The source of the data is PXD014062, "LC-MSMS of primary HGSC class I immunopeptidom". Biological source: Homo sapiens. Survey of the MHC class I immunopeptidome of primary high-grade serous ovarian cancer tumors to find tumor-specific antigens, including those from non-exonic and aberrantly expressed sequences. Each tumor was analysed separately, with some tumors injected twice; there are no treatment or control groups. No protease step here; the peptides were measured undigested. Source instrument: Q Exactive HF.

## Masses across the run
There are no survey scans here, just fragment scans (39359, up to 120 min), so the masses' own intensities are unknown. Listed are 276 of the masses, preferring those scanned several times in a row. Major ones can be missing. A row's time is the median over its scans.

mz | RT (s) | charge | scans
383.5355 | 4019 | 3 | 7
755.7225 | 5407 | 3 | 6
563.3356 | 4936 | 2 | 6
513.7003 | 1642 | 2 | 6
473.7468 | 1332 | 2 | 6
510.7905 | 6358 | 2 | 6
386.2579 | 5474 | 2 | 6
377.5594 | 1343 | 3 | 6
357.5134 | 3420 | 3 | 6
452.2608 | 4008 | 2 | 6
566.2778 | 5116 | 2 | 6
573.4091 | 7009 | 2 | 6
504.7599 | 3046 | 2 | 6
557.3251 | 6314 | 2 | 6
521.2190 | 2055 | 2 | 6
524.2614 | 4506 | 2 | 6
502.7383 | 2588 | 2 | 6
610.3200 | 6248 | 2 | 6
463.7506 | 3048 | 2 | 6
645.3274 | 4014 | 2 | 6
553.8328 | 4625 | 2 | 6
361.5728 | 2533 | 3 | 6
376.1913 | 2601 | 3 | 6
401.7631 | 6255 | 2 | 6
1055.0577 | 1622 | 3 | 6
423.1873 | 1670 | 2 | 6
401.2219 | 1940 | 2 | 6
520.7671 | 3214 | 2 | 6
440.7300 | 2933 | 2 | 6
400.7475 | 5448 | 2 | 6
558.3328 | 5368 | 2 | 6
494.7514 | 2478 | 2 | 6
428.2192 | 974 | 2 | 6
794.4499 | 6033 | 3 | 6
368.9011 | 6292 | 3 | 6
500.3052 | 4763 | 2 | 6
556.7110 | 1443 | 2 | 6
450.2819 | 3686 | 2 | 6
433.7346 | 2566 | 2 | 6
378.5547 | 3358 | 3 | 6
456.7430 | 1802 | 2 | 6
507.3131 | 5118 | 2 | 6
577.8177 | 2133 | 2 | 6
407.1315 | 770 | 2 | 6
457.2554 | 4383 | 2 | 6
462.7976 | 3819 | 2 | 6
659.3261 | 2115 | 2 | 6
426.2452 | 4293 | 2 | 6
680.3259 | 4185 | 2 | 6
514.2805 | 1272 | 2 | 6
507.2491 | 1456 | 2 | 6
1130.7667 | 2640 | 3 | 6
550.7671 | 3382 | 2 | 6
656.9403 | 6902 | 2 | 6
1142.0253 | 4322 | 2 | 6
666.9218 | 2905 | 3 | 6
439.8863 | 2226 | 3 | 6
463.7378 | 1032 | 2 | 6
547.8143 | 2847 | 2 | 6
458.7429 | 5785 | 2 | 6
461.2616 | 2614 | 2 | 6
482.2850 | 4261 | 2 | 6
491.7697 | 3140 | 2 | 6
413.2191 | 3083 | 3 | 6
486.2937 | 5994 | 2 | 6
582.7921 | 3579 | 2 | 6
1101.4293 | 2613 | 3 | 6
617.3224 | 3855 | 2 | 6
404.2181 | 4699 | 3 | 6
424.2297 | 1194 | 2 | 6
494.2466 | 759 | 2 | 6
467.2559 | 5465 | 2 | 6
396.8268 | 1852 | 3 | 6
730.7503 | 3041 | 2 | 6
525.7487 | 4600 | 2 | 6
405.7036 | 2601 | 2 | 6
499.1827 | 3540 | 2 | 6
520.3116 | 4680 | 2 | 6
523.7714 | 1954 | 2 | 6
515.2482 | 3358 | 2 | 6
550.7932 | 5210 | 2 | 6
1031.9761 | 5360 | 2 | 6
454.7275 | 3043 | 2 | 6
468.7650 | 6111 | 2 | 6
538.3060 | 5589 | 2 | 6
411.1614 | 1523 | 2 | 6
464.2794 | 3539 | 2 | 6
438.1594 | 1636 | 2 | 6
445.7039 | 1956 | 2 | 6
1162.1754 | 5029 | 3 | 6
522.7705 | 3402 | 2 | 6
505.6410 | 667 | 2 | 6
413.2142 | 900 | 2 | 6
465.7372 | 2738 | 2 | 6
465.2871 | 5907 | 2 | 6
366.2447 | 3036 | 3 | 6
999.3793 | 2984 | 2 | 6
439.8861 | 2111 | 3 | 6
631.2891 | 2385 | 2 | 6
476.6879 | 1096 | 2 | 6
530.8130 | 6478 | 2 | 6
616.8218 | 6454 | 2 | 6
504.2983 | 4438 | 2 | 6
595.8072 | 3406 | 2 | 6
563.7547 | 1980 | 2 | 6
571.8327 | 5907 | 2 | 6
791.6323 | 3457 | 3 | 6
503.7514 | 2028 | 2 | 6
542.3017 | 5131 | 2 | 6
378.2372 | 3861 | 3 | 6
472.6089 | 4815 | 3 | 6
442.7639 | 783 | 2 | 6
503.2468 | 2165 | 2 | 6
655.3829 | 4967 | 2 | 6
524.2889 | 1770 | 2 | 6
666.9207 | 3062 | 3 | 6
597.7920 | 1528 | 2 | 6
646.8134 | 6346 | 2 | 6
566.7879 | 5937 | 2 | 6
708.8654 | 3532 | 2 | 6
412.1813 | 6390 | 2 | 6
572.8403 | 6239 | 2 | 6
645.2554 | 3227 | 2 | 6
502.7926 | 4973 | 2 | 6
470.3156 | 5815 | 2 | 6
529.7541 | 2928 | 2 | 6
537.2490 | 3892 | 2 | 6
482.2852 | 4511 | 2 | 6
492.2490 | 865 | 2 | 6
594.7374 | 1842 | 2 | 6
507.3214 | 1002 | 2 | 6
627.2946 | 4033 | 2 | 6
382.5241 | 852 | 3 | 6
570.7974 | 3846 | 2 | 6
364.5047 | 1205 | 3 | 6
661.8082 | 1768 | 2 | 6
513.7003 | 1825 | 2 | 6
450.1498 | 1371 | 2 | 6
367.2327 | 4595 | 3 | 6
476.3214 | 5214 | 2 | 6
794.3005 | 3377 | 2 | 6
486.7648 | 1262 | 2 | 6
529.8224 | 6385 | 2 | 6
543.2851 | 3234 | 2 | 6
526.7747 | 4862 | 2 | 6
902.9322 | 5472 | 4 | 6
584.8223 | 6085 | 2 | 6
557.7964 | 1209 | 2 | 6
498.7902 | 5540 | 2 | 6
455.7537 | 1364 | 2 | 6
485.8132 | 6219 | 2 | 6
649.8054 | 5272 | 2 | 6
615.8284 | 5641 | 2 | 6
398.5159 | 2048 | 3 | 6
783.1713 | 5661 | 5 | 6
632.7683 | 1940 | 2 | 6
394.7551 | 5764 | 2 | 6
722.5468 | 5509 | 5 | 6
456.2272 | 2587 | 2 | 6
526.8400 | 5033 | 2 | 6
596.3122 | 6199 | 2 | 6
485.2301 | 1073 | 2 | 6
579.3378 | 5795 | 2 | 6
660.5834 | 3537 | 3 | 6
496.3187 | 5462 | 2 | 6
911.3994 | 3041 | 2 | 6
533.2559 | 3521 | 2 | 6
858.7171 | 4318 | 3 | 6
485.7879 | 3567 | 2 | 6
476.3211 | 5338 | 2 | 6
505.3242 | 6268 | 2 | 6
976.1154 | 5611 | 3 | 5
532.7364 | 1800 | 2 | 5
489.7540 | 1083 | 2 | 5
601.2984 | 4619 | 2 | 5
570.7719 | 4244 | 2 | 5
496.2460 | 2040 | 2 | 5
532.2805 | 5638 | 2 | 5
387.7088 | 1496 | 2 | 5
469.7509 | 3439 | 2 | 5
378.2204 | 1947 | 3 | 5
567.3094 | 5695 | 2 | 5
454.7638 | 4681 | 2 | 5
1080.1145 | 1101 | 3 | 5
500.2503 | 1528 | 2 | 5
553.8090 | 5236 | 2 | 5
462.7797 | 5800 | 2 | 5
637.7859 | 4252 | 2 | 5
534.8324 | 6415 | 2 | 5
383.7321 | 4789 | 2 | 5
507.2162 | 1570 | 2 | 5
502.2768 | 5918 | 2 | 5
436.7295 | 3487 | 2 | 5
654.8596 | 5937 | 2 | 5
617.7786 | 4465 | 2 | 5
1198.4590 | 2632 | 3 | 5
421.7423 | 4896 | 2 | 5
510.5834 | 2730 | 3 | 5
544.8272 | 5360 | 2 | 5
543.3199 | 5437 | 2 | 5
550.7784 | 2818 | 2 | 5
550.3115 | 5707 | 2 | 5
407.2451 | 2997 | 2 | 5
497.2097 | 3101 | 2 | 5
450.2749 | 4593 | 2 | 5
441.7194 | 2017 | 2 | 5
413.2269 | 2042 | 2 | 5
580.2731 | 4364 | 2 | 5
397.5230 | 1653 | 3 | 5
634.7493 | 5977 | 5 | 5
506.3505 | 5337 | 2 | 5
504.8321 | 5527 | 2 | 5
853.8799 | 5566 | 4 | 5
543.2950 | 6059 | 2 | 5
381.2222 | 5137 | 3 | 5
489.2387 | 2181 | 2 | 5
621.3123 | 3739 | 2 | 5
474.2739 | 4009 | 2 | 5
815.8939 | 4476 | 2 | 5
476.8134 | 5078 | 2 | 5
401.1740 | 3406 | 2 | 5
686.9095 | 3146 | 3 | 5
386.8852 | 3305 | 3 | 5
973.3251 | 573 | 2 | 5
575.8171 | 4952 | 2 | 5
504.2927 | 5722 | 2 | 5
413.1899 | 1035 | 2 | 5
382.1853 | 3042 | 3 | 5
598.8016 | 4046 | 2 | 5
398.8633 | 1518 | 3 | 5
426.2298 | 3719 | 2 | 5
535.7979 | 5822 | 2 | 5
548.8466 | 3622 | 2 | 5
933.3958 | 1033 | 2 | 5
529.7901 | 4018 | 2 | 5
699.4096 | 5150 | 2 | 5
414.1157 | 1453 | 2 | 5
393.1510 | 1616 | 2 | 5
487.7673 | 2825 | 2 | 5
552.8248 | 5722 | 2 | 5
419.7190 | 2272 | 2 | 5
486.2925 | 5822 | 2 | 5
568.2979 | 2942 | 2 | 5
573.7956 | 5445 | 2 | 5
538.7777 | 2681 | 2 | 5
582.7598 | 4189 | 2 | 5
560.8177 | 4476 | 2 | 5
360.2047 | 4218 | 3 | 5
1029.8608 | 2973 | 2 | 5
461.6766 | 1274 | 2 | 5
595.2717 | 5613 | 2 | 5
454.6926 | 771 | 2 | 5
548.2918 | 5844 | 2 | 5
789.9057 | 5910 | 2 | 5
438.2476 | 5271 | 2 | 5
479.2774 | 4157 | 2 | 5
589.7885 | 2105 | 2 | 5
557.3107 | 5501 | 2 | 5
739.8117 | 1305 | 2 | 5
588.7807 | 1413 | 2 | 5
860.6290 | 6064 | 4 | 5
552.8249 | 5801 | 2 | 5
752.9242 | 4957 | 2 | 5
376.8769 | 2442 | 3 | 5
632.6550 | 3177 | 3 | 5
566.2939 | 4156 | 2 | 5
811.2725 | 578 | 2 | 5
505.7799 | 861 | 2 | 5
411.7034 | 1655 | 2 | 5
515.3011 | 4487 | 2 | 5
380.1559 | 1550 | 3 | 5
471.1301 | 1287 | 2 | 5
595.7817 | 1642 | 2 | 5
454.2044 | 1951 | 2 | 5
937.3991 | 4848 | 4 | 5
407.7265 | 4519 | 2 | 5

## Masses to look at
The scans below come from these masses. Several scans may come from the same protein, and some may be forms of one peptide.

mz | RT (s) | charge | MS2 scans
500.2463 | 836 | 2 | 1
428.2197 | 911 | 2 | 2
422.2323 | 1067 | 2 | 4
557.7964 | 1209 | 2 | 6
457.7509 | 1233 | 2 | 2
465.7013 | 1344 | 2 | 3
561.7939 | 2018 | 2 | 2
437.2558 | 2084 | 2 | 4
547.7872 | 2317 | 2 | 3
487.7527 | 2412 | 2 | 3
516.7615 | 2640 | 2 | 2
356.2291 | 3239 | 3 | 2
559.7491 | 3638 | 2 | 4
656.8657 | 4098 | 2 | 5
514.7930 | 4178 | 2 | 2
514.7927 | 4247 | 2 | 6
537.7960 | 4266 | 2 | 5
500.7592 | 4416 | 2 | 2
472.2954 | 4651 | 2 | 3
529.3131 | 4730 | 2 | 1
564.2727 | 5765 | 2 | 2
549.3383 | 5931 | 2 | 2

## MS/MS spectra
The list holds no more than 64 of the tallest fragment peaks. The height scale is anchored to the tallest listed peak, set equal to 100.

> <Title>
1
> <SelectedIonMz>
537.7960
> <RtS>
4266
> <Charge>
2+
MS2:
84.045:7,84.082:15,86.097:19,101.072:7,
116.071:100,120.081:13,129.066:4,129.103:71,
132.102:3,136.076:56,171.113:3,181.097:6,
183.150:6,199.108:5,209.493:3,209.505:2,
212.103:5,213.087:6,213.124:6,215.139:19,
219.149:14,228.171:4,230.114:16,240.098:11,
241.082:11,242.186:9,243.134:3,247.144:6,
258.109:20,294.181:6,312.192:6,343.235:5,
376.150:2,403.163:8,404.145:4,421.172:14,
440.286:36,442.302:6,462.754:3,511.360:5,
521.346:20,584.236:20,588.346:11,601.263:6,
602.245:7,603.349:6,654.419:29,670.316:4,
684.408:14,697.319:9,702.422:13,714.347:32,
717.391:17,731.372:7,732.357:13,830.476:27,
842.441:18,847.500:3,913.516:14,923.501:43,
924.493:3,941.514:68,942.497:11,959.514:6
Top hit: QEYPTLKVP
Assignment confidence: 0.99
Close rivals: none close
Assigned peaks: 84.045 -> imm E-18 | 84.082 -> imm K-17 | 86.097 -> imm L/I | 101.072 -> a1 | 116.071 -> y1 | 136.076 -> imm Y | 171.113 -> PT-28 internal | 181.097 -> PT-18 internal | 199.108 -> PT internal | 215.139 -> y2 | 228.171 -> KV internal | 230.114 -> a2 | 240.098 -> b2-18 | 241.082 -> b2-17 | 242.186 -> LK internal | 258.109 -> b2 | 294.181 -> PTL-18 internal | 312.192 -> PTL internal | 343.235 -> y3 | 403.163 -> b3-18 | 404.145 -> b3-17 | 421.172 -> b3 | 440.286 -> PTLK internal | 442.302 -> TLKV internal | 601.263 -> b5-18 | 602.245 -> b5-17 | 654.419 -> y6 | 714.347 -> b6-18 | 732.357 -> b6 | 842.441 -> b7-18 | 941.514 -> b8-18 | 942.497 -> b8-17 | 959.514 -> b8

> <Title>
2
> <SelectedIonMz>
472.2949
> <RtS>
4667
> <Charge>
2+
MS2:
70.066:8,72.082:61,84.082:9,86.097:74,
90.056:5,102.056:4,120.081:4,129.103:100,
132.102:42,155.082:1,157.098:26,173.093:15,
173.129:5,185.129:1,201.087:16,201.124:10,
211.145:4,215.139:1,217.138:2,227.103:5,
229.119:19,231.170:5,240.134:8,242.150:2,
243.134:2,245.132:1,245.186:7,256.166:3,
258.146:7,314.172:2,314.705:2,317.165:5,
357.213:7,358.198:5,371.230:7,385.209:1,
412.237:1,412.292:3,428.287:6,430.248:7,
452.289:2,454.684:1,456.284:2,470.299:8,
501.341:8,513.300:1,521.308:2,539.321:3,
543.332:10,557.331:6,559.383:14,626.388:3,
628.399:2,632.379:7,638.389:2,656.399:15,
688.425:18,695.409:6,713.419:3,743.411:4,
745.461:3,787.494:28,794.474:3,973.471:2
Top hit: GVVEKLSVL
Assignment confidence: 0.99
Close rivals: none close
Assigned peaks: 72.082 -> imm V | 84.082 -> imm K-17 | 86.097 -> imm L/I | 102.056 -> imm E | 129.103 -> a2 | 132.102 -> y1 | 157.098 -> b2 | 173.129 -> LS-28 internal | 201.124 -> LS internal | 229.119 -> VE internal | 231.170 -> y2 | 240.134 -> EK-18 internal | 256.166 -> b3 | 258.146 -> EK internal | 357.213 -> b7(2+) | 371.230 -> EKL internal | 385.209 -> b4 | 428.287 -> KLSV internal | 456.284 -> VVEK internal | 470.299 -> VEKL internal | 513.300 -> b5 | 559.383 -> y5 | 626.388 -> b6 | 688.425 -> y6 | 695.409 -> b7-18 | 713.419 -> b7 | 787.494 -> y7 | 794.474 -> b8-18

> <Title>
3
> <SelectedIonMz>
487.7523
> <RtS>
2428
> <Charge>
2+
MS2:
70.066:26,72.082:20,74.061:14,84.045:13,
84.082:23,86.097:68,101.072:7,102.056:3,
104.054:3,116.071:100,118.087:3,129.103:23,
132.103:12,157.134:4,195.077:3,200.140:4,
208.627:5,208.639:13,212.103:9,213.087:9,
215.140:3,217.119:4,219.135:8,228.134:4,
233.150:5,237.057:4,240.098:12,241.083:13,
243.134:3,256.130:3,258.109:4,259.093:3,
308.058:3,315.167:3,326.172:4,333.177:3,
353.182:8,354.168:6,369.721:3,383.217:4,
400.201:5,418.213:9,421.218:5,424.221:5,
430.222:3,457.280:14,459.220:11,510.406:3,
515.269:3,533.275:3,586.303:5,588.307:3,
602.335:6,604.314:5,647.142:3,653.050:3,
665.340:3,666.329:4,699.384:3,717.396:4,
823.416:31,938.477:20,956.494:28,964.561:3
Top hit: QEIAKMGTP
Assignment confidence: 0.99
Close rivals: none close
Assigned peaks: 70.066 -> imm P | 74.061 -> imm T | 84.045 -> imm E-18 | 84.082 -> imm K-17 | 86.097 -> imm L/I | 101.072 -> a1 | 102.056 -> imm E | 104.054 -> imm M | 116.071 -> y1 | 200.140 -> AK internal | 215.140 -> EI-28 internal | 217.119 -> y2 | 240.098 -> b2-18 | 241.083 -> b2-17 | 243.134 -> EI internal | 256.130 -> y3-18 | 258.109 -> b2 | 353.182 -> b3-18 | 354.168 -> b3-17 | 418.213 -> KMGT internal | 421.218 -> b8-18(2+) | 424.221 -> b4-18 | 430.222 -> b8(2+) | 515.269 -> y5-18 | 533.275 -> y5 | 586.303 -> y6-18 | 604.314 -> y6 | 699.384 -> y7-18 | 717.396 -> y7

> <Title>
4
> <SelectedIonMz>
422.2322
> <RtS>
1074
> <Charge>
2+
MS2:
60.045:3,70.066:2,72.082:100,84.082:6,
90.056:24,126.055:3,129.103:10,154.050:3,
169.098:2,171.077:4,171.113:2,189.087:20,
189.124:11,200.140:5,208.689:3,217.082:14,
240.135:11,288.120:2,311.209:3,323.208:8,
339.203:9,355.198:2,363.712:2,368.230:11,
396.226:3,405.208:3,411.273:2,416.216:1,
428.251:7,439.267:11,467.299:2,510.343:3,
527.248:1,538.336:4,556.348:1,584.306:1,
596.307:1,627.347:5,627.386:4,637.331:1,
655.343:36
Top hit: SEAKPAAVA
Assignment confidence: 0.99
Close rivals: none close
Assigned peaks: 60.045 -> a1 | 70.066 -> imm P | 72.082 -> imm V | 84.082 -> imm K-17 | 90.056 -> y1 | 169.098 -> PA internal | 171.113 -> y2-18 | 189.087 -> a2 | 189.124 -> y2 | 200.140 -> AK internal | 217.082 -> b2 | 240.135 -> PAA internal | 288.120 -> b3 | 339.203 -> PAAV internal | 368.230 -> AKPA internal | 416.216 -> b4 | 428.251 -> y5 | 556.348 -> y6 | 584.306 -> b6 | 627.347 -> a7 | 627.386 -> y7 | 637.331 -> b7-18 | 655.343 -> b7

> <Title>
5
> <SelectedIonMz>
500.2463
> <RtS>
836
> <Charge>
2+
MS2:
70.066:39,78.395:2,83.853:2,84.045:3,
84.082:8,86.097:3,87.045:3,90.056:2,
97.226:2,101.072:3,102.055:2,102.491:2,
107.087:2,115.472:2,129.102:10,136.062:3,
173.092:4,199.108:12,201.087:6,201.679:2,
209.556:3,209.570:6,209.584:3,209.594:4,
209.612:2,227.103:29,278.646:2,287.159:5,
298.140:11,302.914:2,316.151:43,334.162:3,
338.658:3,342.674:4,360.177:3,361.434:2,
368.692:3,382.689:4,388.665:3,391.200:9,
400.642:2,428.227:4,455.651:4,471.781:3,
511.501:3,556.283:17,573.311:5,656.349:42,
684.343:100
Top hit: AERAQQPEA
Assignment confidence: 0.99
Close rivals: none close
Assigned peaks: 70.066 -> imm P | 84.045 -> imm E-18 | 90.056 -> y1 | 101.072 -> imm Q | 102.055 -> imm E | 173.092 -> a2 | 199.108 -> PE-28 internal | 201.087 -> b2 | 227.103 -> PE internal | 278.646 -> b5(2+) | 298.140 -> y3-18 | 316.151 -> y3 | 334.162 -> b6-17(2+) | 342.674 -> b6(2+) | 382.689 -> b7-17(2+) | 391.200 -> b7(2+) | 428.227 -> b4 | 556.283 -> b5 | 656.349 -> a6 | 684.343 -> b6

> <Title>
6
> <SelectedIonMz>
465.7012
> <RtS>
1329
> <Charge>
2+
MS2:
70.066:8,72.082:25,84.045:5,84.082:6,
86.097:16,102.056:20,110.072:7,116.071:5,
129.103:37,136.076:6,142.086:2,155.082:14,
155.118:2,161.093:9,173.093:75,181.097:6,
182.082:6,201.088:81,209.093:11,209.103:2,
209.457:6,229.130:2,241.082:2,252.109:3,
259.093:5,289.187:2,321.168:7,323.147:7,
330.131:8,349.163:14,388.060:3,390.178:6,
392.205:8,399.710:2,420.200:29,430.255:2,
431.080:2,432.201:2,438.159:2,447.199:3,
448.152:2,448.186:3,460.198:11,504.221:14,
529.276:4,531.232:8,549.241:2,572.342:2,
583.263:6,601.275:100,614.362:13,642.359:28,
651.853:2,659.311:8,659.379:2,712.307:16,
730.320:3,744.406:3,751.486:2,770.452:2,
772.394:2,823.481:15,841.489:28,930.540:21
Top hit: AEEPGGHAY
Assignment confidence: 0.99
Close rivals: none close
Assigned peaks: 70.066 -> imm P | 84.045 -> imm E-18 | 102.056 -> imm E | 110.072 -> imm H | 136.076 -> imm Y | 155.082 -> PG internal | 173.093 -> a2 | 182.082 -> y1 | 201.088 -> b2 | 209.103 -> HA internal | 241.082 -> EE-18 internal | 252.109 -> GGH internal | 259.093 -> EE internal | 323.147 -> GGHA internal | 330.131 -> b3 | 349.163 -> PGGH internal | 390.178 -> y3 | 420.200 -> PGGHA internal | 447.199 -> y4 | 504.221 -> y5 | 601.275 -> y6 | 712.307 -> y7-18 | 730.320 -> y7

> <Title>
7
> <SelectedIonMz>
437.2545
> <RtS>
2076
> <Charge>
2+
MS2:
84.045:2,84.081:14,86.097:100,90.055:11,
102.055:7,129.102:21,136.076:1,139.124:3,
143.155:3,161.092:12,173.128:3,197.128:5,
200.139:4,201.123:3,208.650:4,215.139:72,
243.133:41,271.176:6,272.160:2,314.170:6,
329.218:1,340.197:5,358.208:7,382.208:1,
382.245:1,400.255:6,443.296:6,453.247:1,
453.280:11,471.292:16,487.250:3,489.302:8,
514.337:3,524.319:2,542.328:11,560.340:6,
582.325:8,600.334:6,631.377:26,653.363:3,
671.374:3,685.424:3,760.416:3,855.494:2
Top hit: LEAAKSIAA
Assignment confidence: 0.99
Close rivals: none close
Assigned peaks: 84.045 -> imm E-18 | 84.081 -> imm K-17 | 86.097 -> imm L/I | 90.055 -> y1 | 102.055 -> imm E | 161.092 -> y2 | 173.128 -> SI-28 internal | 200.139 -> AK internal | 201.123 -> SI internal | 215.139 -> a2 | 243.133 -> b2 | 271.176 -> AAK internal | 272.160 -> y6-17(2+) | 314.170 -> b3 | 329.218 -> KSI internal | 358.208 -> AAKS internal | 400.255 -> AKSI internal | 471.292 -> y5-18 | 489.302 -> y5 | 542.328 -> y6-18 | 560.340 -> y6 | 582.325 -> b6-18 | 600.334 -> b6 | 631.377 -> y7 | 760.416 -> y8

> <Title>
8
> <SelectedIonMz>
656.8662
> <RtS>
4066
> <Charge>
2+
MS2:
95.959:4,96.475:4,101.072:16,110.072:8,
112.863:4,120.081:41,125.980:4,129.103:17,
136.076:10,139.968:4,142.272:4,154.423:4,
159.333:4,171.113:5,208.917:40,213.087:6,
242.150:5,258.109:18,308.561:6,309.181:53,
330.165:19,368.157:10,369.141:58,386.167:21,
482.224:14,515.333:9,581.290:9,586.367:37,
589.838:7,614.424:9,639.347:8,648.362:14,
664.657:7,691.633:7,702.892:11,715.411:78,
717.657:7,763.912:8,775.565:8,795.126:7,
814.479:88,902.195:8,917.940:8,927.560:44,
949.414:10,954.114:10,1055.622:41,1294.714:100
Top hit: QEQLVEAGRLVA
Assignment confidence: 0.99
Close rivals: none close
Assigned peaks: 101.072 -> a1 | 171.113 -> y2-18 | 242.150 -> QL internal | 258.109 -> b2 | 368.157 -> b3-18 | 369.141 -> b3-17 | 386.167 -> b3 | 482.224 -> b4-17 | 515.333 -> y5 | 581.290 -> b5-17 | 586.367 -> y6 | 715.411 -> y7 | 814.479 -> y8 | 927.560 -> y9 | 1055.622 -> y10

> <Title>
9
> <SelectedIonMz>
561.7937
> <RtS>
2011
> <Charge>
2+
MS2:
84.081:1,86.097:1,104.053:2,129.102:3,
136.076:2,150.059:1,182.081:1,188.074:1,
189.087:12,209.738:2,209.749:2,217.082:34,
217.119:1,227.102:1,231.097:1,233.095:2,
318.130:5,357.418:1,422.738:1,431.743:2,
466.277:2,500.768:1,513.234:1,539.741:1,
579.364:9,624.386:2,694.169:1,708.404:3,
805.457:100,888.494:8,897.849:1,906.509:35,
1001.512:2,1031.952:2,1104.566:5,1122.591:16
Top hit: SETPEIRKY
Assignment confidence: 0.99
Close rivals: none close
Assigned peaks: 84.081 -> imm K-17 | 86.097 -> imm L/I | 136.076 -> imm Y | 182.081 -> y1 | 189.087 -> a2 | 217.082 -> b2 | 227.102 -> PE internal | 231.097 -> ET internal | 318.130 -> b3 | 466.277 -> y3 | 579.364 -> y4 | 624.386 -> PEIRK internal | 708.404 -> y5 | 805.457 -> y6 | 888.494 -> y7-18 | 906.509 -> y7

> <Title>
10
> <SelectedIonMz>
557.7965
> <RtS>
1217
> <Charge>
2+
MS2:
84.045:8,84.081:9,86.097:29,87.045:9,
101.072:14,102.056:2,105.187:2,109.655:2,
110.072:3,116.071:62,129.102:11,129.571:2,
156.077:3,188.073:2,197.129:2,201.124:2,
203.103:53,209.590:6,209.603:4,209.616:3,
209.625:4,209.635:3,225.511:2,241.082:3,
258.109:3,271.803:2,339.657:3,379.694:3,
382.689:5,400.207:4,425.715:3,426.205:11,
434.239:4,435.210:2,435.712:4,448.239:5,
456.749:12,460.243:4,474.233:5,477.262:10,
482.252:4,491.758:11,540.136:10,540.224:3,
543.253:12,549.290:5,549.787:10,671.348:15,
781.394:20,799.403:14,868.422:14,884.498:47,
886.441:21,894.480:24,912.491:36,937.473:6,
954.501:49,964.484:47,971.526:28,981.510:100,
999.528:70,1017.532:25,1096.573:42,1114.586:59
Top hit: QEREKQLSP
Assignment confidence: 0.99
Close rivals: none close
Assigned peaks: 84.045 -> imm E-18 | 84.081 -> imm K-17 | 86.097 -> imm L/I | 101.072 -> a1 | 102.056 -> imm E | 116.071 -> y1 | 201.124 -> LS internal | 203.103 -> y2 | 241.082 -> b2-17 | 258.109 -> b2 | 400.207 -> b6(2+) | 448.239 -> b7-17(2+) | 456.749 -> b7(2+) | 543.253 -> b4 | 671.348 -> b5 | 781.394 -> b6-18 | 799.403 -> b6 | 884.498 -> a7 | 894.480 -> b7-18 | 912.491 -> b7 | 971.526 -> a8 | 981.510 -> b8-18 | 999.528 -> b8 | 1114.586 -> prec

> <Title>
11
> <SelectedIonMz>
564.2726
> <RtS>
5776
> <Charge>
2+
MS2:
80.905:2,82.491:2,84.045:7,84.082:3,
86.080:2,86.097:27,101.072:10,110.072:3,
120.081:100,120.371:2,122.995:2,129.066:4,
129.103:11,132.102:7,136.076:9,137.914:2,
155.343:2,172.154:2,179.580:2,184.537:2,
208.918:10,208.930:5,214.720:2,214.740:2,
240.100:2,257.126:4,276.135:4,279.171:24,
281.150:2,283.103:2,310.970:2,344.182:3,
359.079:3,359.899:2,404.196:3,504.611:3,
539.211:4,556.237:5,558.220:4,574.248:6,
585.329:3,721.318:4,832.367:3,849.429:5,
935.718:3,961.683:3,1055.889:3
Top hit: QQSETFQFL
Assignment confidence: 0.99
Close rivals: none close
Assigned peaks: 84.045 -> imm E-18 | 86.097 -> imm L/I | 101.072 -> a1 | 120.081 -> imm F | 132.102 -> y1 | 240.100 -> b2-17 | 257.126 -> b2 | 276.135 -> FQ internal | 279.171 -> y2 | 556.237 -> b5-18 | 574.248 -> b5 | 721.318 -> b6

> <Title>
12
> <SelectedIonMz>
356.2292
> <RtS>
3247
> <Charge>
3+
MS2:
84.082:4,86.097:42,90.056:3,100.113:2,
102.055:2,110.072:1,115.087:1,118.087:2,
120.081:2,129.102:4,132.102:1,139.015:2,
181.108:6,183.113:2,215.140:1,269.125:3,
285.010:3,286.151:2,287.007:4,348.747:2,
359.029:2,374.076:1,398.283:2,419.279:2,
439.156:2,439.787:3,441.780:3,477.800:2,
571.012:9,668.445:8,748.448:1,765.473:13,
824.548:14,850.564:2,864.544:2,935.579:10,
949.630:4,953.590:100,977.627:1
Top hit: IERPIRIVA
Assignment confidence: 0.99
Close rivals: none close
Assigned peaks: 86.097 -> imm L/I | 90.056 -> y1 | 102.055 -> imm E | 215.140 -> a2 | 286.151 -> ER internal | 439.787 -> b7(2+) | 668.445 -> y6 | 748.448 -> b6-17 | 765.473 -> b6 | 824.548 -> y7 | 935.579 -> y8-18 | 949.630 -> a8 | 953.590 -> y8 | 977.627 -> b8

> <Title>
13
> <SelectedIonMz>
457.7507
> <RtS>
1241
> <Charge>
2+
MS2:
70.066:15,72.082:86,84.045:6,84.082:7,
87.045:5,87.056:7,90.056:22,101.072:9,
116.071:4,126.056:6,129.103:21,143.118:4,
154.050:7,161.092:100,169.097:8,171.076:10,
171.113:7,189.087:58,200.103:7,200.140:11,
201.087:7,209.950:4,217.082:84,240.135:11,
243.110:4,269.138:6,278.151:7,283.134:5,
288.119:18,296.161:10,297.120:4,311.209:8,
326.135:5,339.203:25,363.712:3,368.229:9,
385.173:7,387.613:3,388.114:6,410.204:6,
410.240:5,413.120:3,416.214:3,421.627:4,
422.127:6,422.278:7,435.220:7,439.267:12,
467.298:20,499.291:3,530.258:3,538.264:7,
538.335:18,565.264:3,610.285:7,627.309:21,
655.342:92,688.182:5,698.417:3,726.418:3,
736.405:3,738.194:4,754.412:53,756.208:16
Compared with scan 4, the neutral mass is about 71.04 Da heavier. The peaks in common include scan 4's b2, b3, b4, b7 and y1. Moved by the same mass: scan 4's y5 to 499.291 (y6 here), y7 to 698.417 (y8 here).
Top hit: SEAKPAAVAA
Assignment confidence: 0.99
Close rivals: none close
Assigned peaks: 70.066 -> imm P | 72.082 -> imm V | 84.045 -> imm E-18 | 84.082 -> imm K-17 | 90.056 -> y1 | 143.118 -> AV-28 internal | 161.092 -> y2 | 169.097 -> PA internal | 171.113 -> AV internal | 189.087 -> a2 | 200.140 -> AK internal | 201.087 -> EA internal | 217.082 -> b2 | 240.135 -> PAA internal | 288.119 -> b3 | 339.203 -> PAAV internal | 368.229 -> AKPA internal | 410.240 -> PAAVA internal | 416.214 -> b4 | 499.291 -> y6 | 655.342 -> b7 | 698.417 -> y8 | 726.418 -> a8 | 736.405 -> b8-18 | 754.412 -> b8

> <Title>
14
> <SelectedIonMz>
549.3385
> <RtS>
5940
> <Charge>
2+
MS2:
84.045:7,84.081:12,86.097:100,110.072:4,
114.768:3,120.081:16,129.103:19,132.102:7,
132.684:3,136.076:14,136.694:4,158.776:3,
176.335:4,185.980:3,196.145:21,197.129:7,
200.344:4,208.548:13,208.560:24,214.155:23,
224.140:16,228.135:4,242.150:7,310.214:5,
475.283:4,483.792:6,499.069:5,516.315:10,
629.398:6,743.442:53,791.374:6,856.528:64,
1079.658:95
Top hit: QLINIRVEL
Assignment confidence: 0.95
Close rivals: none close
Assigned peaks: 84.045 -> imm E-18 | 86.097 -> imm L/I | 132.102 -> y1 | 214.155 -> a2 | 224.140 -> b2-18 | 228.135 -> IN internal | 242.150 -> b2 | 475.283 -> b8-17(2+) | 483.792 -> b8(2+) | 516.315 -> y4 | 629.398 -> y5 | 743.442 -> y6 | 856.528 -> y7

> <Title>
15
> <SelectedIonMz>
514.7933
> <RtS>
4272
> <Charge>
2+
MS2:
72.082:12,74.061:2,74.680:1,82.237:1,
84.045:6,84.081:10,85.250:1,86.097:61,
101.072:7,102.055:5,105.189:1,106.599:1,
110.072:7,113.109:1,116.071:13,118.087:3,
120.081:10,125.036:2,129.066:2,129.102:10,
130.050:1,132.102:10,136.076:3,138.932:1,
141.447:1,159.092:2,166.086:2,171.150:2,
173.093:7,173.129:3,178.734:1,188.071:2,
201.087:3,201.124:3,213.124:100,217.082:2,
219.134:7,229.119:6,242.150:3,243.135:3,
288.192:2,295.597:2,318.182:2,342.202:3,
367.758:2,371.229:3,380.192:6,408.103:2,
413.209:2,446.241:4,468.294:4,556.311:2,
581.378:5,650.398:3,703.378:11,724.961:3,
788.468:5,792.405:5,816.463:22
Top hit: KELQGFIPP
Assignment confidence: 0.98
Close rivals: none close
Assigned peaks: 84.045 -> imm E-18 | 84.081 -> imm K-17 | 86.097 -> imm L/I | 101.072 -> imm Q | 102.055 -> imm E | 116.071 -> y1 | 120.081 -> imm F | 213.124 -> y2 | 242.150 -> LQ internal | 243.135 -> EL internal | 318.182 -> GFI internal | 371.229 -> b3 | 446.241 -> LQGF internal | 556.311 -> b5 | 703.378 -> b6 | 788.468 -> a7 | 816.463 -> b7

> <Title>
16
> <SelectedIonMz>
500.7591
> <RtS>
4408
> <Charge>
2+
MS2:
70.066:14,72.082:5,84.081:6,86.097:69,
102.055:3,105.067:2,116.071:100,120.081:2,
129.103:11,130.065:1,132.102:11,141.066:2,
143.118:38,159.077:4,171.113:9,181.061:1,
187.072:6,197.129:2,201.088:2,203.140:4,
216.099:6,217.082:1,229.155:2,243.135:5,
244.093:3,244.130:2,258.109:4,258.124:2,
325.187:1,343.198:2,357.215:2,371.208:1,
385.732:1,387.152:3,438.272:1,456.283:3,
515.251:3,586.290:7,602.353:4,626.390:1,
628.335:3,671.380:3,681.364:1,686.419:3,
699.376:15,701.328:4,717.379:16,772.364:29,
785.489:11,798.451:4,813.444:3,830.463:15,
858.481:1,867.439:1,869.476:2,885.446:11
Top hit: GEAEKWAIP
Assignment confidence: 0.98
Close rivals: none close
Assigned peaks: 70.066 -> imm P | 84.081 -> imm K-17 | 86.097 -> imm L/I | 102.055 -> imm E | 116.071 -> y1 | 159.077 -> a2 | 187.072 -> b2 | 201.088 -> EA internal | 229.155 -> y2 | 258.109 -> b3 | 258.124 -> b5(2+) | 371.208 -> WAI internal | 387.152 -> b4 | 515.251 -> b5 | 701.328 -> b6 | 772.364 -> b7 | 867.439 -> b8-18 | 885.446 -> b8
Another precursor seems to contribute: GLIDKVNEL (2+), giving 132.102 -> y1 | 171.113 -> b2 | 602.353 -> y5 | 626.390 -> b6 | 717.379 -> y6 | 830.463 -> y7 | 869.476 -> b8

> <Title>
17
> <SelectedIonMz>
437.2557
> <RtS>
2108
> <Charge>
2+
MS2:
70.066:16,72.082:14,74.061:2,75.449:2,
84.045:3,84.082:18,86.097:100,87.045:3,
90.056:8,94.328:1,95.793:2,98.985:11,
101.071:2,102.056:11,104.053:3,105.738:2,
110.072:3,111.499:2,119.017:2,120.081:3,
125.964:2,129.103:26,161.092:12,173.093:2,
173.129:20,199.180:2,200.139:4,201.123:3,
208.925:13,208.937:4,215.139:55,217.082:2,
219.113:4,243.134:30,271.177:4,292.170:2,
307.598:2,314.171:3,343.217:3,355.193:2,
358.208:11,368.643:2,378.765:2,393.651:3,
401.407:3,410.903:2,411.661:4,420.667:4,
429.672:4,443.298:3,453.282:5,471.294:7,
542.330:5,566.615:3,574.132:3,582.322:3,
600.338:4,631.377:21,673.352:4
Same precursor as scan 7. Recurring here: that scan's b2, b3, b6, y1, y2 and y7.
Top hit: LEAAKSIAA
Assignment confidence: 0.95
Close rivals: none close
Assigned peaks: 84.045 -> imm E-18 | 84.082 -> imm K-17 | 86.097 -> imm L/I | 90.056 -> y1 | 102.056 -> imm E | 161.092 -> y2 | 173.129 -> SI-28 internal | 200.139 -> AK internal | 201.123 -> SI internal | 215.139 -> a2 | 243.134 -> b2 | 271.177 -> AAK internal | 314.171 -> b3 | 358.208 -> AAKS internal | 471.294 -> y5-18 | 542.330 -> y6-18 | 582.322 -> b6-18 | 600.338 -> b6 | 631.377 -> y7

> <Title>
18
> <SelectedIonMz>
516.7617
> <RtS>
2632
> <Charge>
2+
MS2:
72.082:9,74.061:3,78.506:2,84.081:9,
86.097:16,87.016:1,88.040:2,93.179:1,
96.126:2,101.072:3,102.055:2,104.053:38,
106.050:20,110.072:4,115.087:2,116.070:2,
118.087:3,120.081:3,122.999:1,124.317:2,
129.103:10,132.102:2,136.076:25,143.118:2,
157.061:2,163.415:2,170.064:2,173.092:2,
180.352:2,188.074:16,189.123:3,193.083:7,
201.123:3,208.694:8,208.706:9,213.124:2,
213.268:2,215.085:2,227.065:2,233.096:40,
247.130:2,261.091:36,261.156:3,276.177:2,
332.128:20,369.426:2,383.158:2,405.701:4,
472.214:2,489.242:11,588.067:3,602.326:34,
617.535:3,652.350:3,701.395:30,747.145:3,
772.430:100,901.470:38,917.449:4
Top hit: MEAVLRENA
Assignment confidence: 0.99
Close rivals: none close
Assigned peaks: 72.082 -> imm V | 86.097 -> imm L/I | 102.055 -> imm E | 104.053 -> imm M | 233.096 -> a2 | 261.091 -> b2 | 332.128 -> b3 | 472.214 -> y4-17 | 489.242 -> y4 | 602.326 -> y5 | 701.395 -> y6 | 772.430 -> y7 | 901.470 -> y8

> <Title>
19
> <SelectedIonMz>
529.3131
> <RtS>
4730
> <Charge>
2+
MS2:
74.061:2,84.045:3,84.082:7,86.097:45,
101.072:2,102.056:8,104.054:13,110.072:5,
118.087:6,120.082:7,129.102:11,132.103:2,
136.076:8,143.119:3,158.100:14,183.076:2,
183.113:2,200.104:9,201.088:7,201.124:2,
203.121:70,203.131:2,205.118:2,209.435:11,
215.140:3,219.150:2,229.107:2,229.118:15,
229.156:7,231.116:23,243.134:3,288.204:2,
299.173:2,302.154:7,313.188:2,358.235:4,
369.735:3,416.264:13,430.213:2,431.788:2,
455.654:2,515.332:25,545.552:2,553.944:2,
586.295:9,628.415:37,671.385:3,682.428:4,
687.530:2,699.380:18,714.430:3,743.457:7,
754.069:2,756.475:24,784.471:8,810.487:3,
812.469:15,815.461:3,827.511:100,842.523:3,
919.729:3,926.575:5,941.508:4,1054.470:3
Top hit: MVAQLVQRL
Assignment confidence: 0.99
Close rivals: none close
Assigned peaks: 84.045 -> imm Q-17 | 86.097 -> imm L/I | 101.072 -> imm Q | 104.054 -> imm M | 132.103 -> y1 | 200.104 -> AQ internal | 203.121 -> a2 | 231.116 -> b2 | 288.204 -> y2 | 299.173 -> VAQ internal | 302.154 -> b3 | 313.188 -> AQL internal | 416.264 -> y3 | 430.213 -> b4 | 515.332 -> y4 | 628.415 -> y5 | 756.475 -> y6 | 810.487 -> y7-17 | 827.511 -> y7 | 926.575 -> y8

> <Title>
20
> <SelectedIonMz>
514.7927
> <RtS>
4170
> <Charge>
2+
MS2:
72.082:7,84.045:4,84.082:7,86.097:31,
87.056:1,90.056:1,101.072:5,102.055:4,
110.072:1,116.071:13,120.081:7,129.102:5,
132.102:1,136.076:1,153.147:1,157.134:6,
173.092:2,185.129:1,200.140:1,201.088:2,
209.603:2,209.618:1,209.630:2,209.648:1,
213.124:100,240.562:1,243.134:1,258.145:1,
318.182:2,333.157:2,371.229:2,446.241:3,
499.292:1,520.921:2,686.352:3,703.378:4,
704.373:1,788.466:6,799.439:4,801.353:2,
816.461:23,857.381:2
The same precursor as scan 15, but 2 min earlier. The peaks in common include that scan's b3, b6, b7, y1 and y2.
Top hit: KELQGFIPP
Assignment confidence: 0.99
Close rivals: none close
Assigned peaks: 84.045 -> imm E-18 | 84.082 -> imm K-17 | 86.097 -> imm L/I | 101.072 -> imm Q | 102.055 -> imm E | 116.071 -> y1 | 120.081 -> imm F | 213.124 -> y2 | 243.134 -> EL internal | 258.145 -> b2 | 318.182 -> GFI internal | 333.157 -> QGF internal | 371.229 -> b3 | 446.241 -> LQGF internal | 499.292 -> b4 | 686.352 -> b6-17 | 703.378 -> b6 | 788.466 -> a7 | 799.439 -> b7-17 | 816.461 -> b7

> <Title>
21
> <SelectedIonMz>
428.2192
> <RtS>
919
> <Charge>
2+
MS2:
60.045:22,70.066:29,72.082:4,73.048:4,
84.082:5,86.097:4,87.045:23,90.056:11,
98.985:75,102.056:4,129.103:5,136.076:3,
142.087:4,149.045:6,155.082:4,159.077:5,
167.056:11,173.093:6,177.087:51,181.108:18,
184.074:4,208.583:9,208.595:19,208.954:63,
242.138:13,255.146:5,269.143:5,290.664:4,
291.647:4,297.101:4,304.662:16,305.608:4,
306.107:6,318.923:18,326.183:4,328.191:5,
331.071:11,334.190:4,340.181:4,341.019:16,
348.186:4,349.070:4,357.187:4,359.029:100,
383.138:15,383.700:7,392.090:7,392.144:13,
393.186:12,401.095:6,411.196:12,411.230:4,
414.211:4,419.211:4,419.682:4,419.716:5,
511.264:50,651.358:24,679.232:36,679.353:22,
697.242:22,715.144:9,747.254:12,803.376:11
Top hit: AERGPPASA
Assignment confidence: 0.95
Close rivals: none close
Assigned peaks: 60.045 -> imm S | 70.066 -> imm P | 90.056 -> y1 | 102.056 -> imm E | 159.077 -> y2-18 | 173.093 -> a2 | 177.087 -> y2 | 304.662 -> b6(2+) | 340.181 -> b7(2+) | 357.187 -> b3 | 383.700 -> b8(2+) | 414.211 -> b4 | 419.211 -> prec-18(2+) | 511.264 -> b5 | 651.358 -> a7 | 679.353 -> b7

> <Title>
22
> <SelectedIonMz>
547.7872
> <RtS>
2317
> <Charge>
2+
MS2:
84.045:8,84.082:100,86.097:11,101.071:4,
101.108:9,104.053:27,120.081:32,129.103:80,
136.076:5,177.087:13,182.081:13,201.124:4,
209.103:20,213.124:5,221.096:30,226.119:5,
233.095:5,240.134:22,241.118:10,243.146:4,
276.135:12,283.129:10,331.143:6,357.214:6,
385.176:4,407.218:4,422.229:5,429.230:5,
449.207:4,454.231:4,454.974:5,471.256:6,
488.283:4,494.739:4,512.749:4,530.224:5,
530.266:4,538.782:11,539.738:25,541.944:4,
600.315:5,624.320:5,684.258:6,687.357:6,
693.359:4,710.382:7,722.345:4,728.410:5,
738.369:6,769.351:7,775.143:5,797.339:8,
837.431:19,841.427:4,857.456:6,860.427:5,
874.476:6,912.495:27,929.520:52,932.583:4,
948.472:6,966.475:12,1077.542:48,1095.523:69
Top hit: KEVNKFQMA
Assignment confidence: 0.99
Close rivals: none close
Assigned peaks: 84.045 -> imm E-18 | 84.082 -> imm K-17 | 101.071 -> imm Q | 101.108 -> a1 | 104.053 -> imm M | 120.081 -> imm F | 221.096 -> y2 | 240.134 -> b2-18 | 241.118 -> b2-17 | 331.143 -> y3-18 | 357.214 -> b3 | 429.230 -> b7-17(2+) | 454.231 -> b4-17 | 471.256 -> b4 | 538.782 -> prec-18(2+) | 624.320 -> y5 | 728.410 -> b6-18 | 738.369 -> y6 | 837.431 -> y7 | 857.456 -> b7-17 | 874.476 -> b7 | 948.472 -> y8-18 | 966.475 -> y8

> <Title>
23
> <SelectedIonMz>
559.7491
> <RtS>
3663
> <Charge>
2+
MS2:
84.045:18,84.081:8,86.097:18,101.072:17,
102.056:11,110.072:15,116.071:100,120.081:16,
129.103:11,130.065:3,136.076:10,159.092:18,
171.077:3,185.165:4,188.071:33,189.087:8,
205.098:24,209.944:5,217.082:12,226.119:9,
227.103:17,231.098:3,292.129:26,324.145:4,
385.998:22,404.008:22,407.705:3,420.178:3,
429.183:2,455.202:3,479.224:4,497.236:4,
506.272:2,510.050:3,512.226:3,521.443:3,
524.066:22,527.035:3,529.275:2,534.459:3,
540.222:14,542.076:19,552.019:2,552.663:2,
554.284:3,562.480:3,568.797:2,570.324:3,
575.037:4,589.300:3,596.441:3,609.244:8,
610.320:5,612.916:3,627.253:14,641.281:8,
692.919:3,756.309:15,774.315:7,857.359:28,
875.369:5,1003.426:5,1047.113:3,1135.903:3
Top hit: SEWHSFTQP
Assignment confidence: 0.99
Close rivals: none close
Assigned peaks: 84.045 -> imm E-18 | 101.072 -> imm Q | 102.056 -> imm E | 110.072 -> imm H | 116.071 -> y1 | 120.081 -> imm F | 159.092 -> imm W | 189.087 -> a2 | 217.082 -> b2 | 226.119 -> y2-18 | 227.103 -> y2-17 | 324.145 -> WH internal | 429.183 -> b7-18(2+) | 512.226 -> a4 | 540.222 -> b4 | 609.244 -> b5-18 | 627.253 -> b5 | 756.309 -> b6-18 | 774.315 -> b6 | 857.359 -> b7-18 | 875.369 -> b7 | 1003.426 -> b8

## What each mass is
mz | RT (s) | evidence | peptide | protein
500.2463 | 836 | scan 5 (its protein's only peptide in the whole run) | AERAQQPEA | KNDC1 (rests on one peptide)
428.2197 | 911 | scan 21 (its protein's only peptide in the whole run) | AERGPPASA | VWA1 (rests on one peptide)
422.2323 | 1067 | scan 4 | SEAKPAAVA | TLN1
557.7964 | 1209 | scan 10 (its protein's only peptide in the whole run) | QEREKQLSP | PHF14 (rests on one peptide)
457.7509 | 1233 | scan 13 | SEAKPAAVAA | TLN1
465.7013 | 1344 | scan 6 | AEEPGGHAY | PLEKHA6
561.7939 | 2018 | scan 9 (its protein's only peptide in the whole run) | SETPEIRKY | MINK1 (rests on one peptide)
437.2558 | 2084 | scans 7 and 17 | LEAAKSIAA | TLN1 (or a close relative)
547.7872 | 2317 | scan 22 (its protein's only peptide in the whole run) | KEVNKFQMA | SRP14 (rests on one peptide)
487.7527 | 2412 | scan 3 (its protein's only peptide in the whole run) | QEIAKMGTP | SF3B2 (rests on one peptide)
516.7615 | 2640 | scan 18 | MEAVLRENA | AMOTL2
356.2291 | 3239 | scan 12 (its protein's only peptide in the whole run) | IERPIRIVA | SNRNP200 (rests on one peptide)
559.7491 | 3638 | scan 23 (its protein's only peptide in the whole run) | SEWHSFTQP | DSC2 (or a close relative) (rests on one peptide)
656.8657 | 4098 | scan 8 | QEQLVEAGRLVA | TLN1
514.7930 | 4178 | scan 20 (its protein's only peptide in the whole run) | KELQGFIPP | CIART (rests on one peptide)
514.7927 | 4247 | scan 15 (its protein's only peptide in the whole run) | KELQGFIPP | CIART (rests on one peptide)
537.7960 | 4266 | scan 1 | QEYPTLKVP | MAEA
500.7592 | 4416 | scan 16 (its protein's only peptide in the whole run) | GEAEKWAIP | RTL6 (rests on one peptide)
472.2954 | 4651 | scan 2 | GVVEKLSVL | MAEA
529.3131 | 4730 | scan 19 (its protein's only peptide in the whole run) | MVAQLVQRL | STK24 (rests on one peptide)
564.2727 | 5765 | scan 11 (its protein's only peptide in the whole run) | QQSETFQFL | CHRAC1 (rests on one peptide)
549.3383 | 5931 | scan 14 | QLINIRVEL | PLEKHA6

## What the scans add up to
- Scans 1 and 2: 2 peptides of E3 ubiquitin-protein transferase MAEA (MAEA, Q7L5Y9). These scans cover residues 17-25 and 73-81 of its 396 residues.
- Scans 4, 7, 8, 13 and 17: 4 peptides of Talin-1 (TLN1, Q9Y490). These scans cover residues 733-744, 1898-1907 and 2346-2354 of its 2541 residues. 1 of the peptides could also come from a close relative.
- Scans 6 and 14: 2 peptides of Pleckstrin homology domain-containing family A member 6 (PLEKHA6, Q9Y2H5). These scans cover residues 595-603 and 882-890 of its 1048 residues.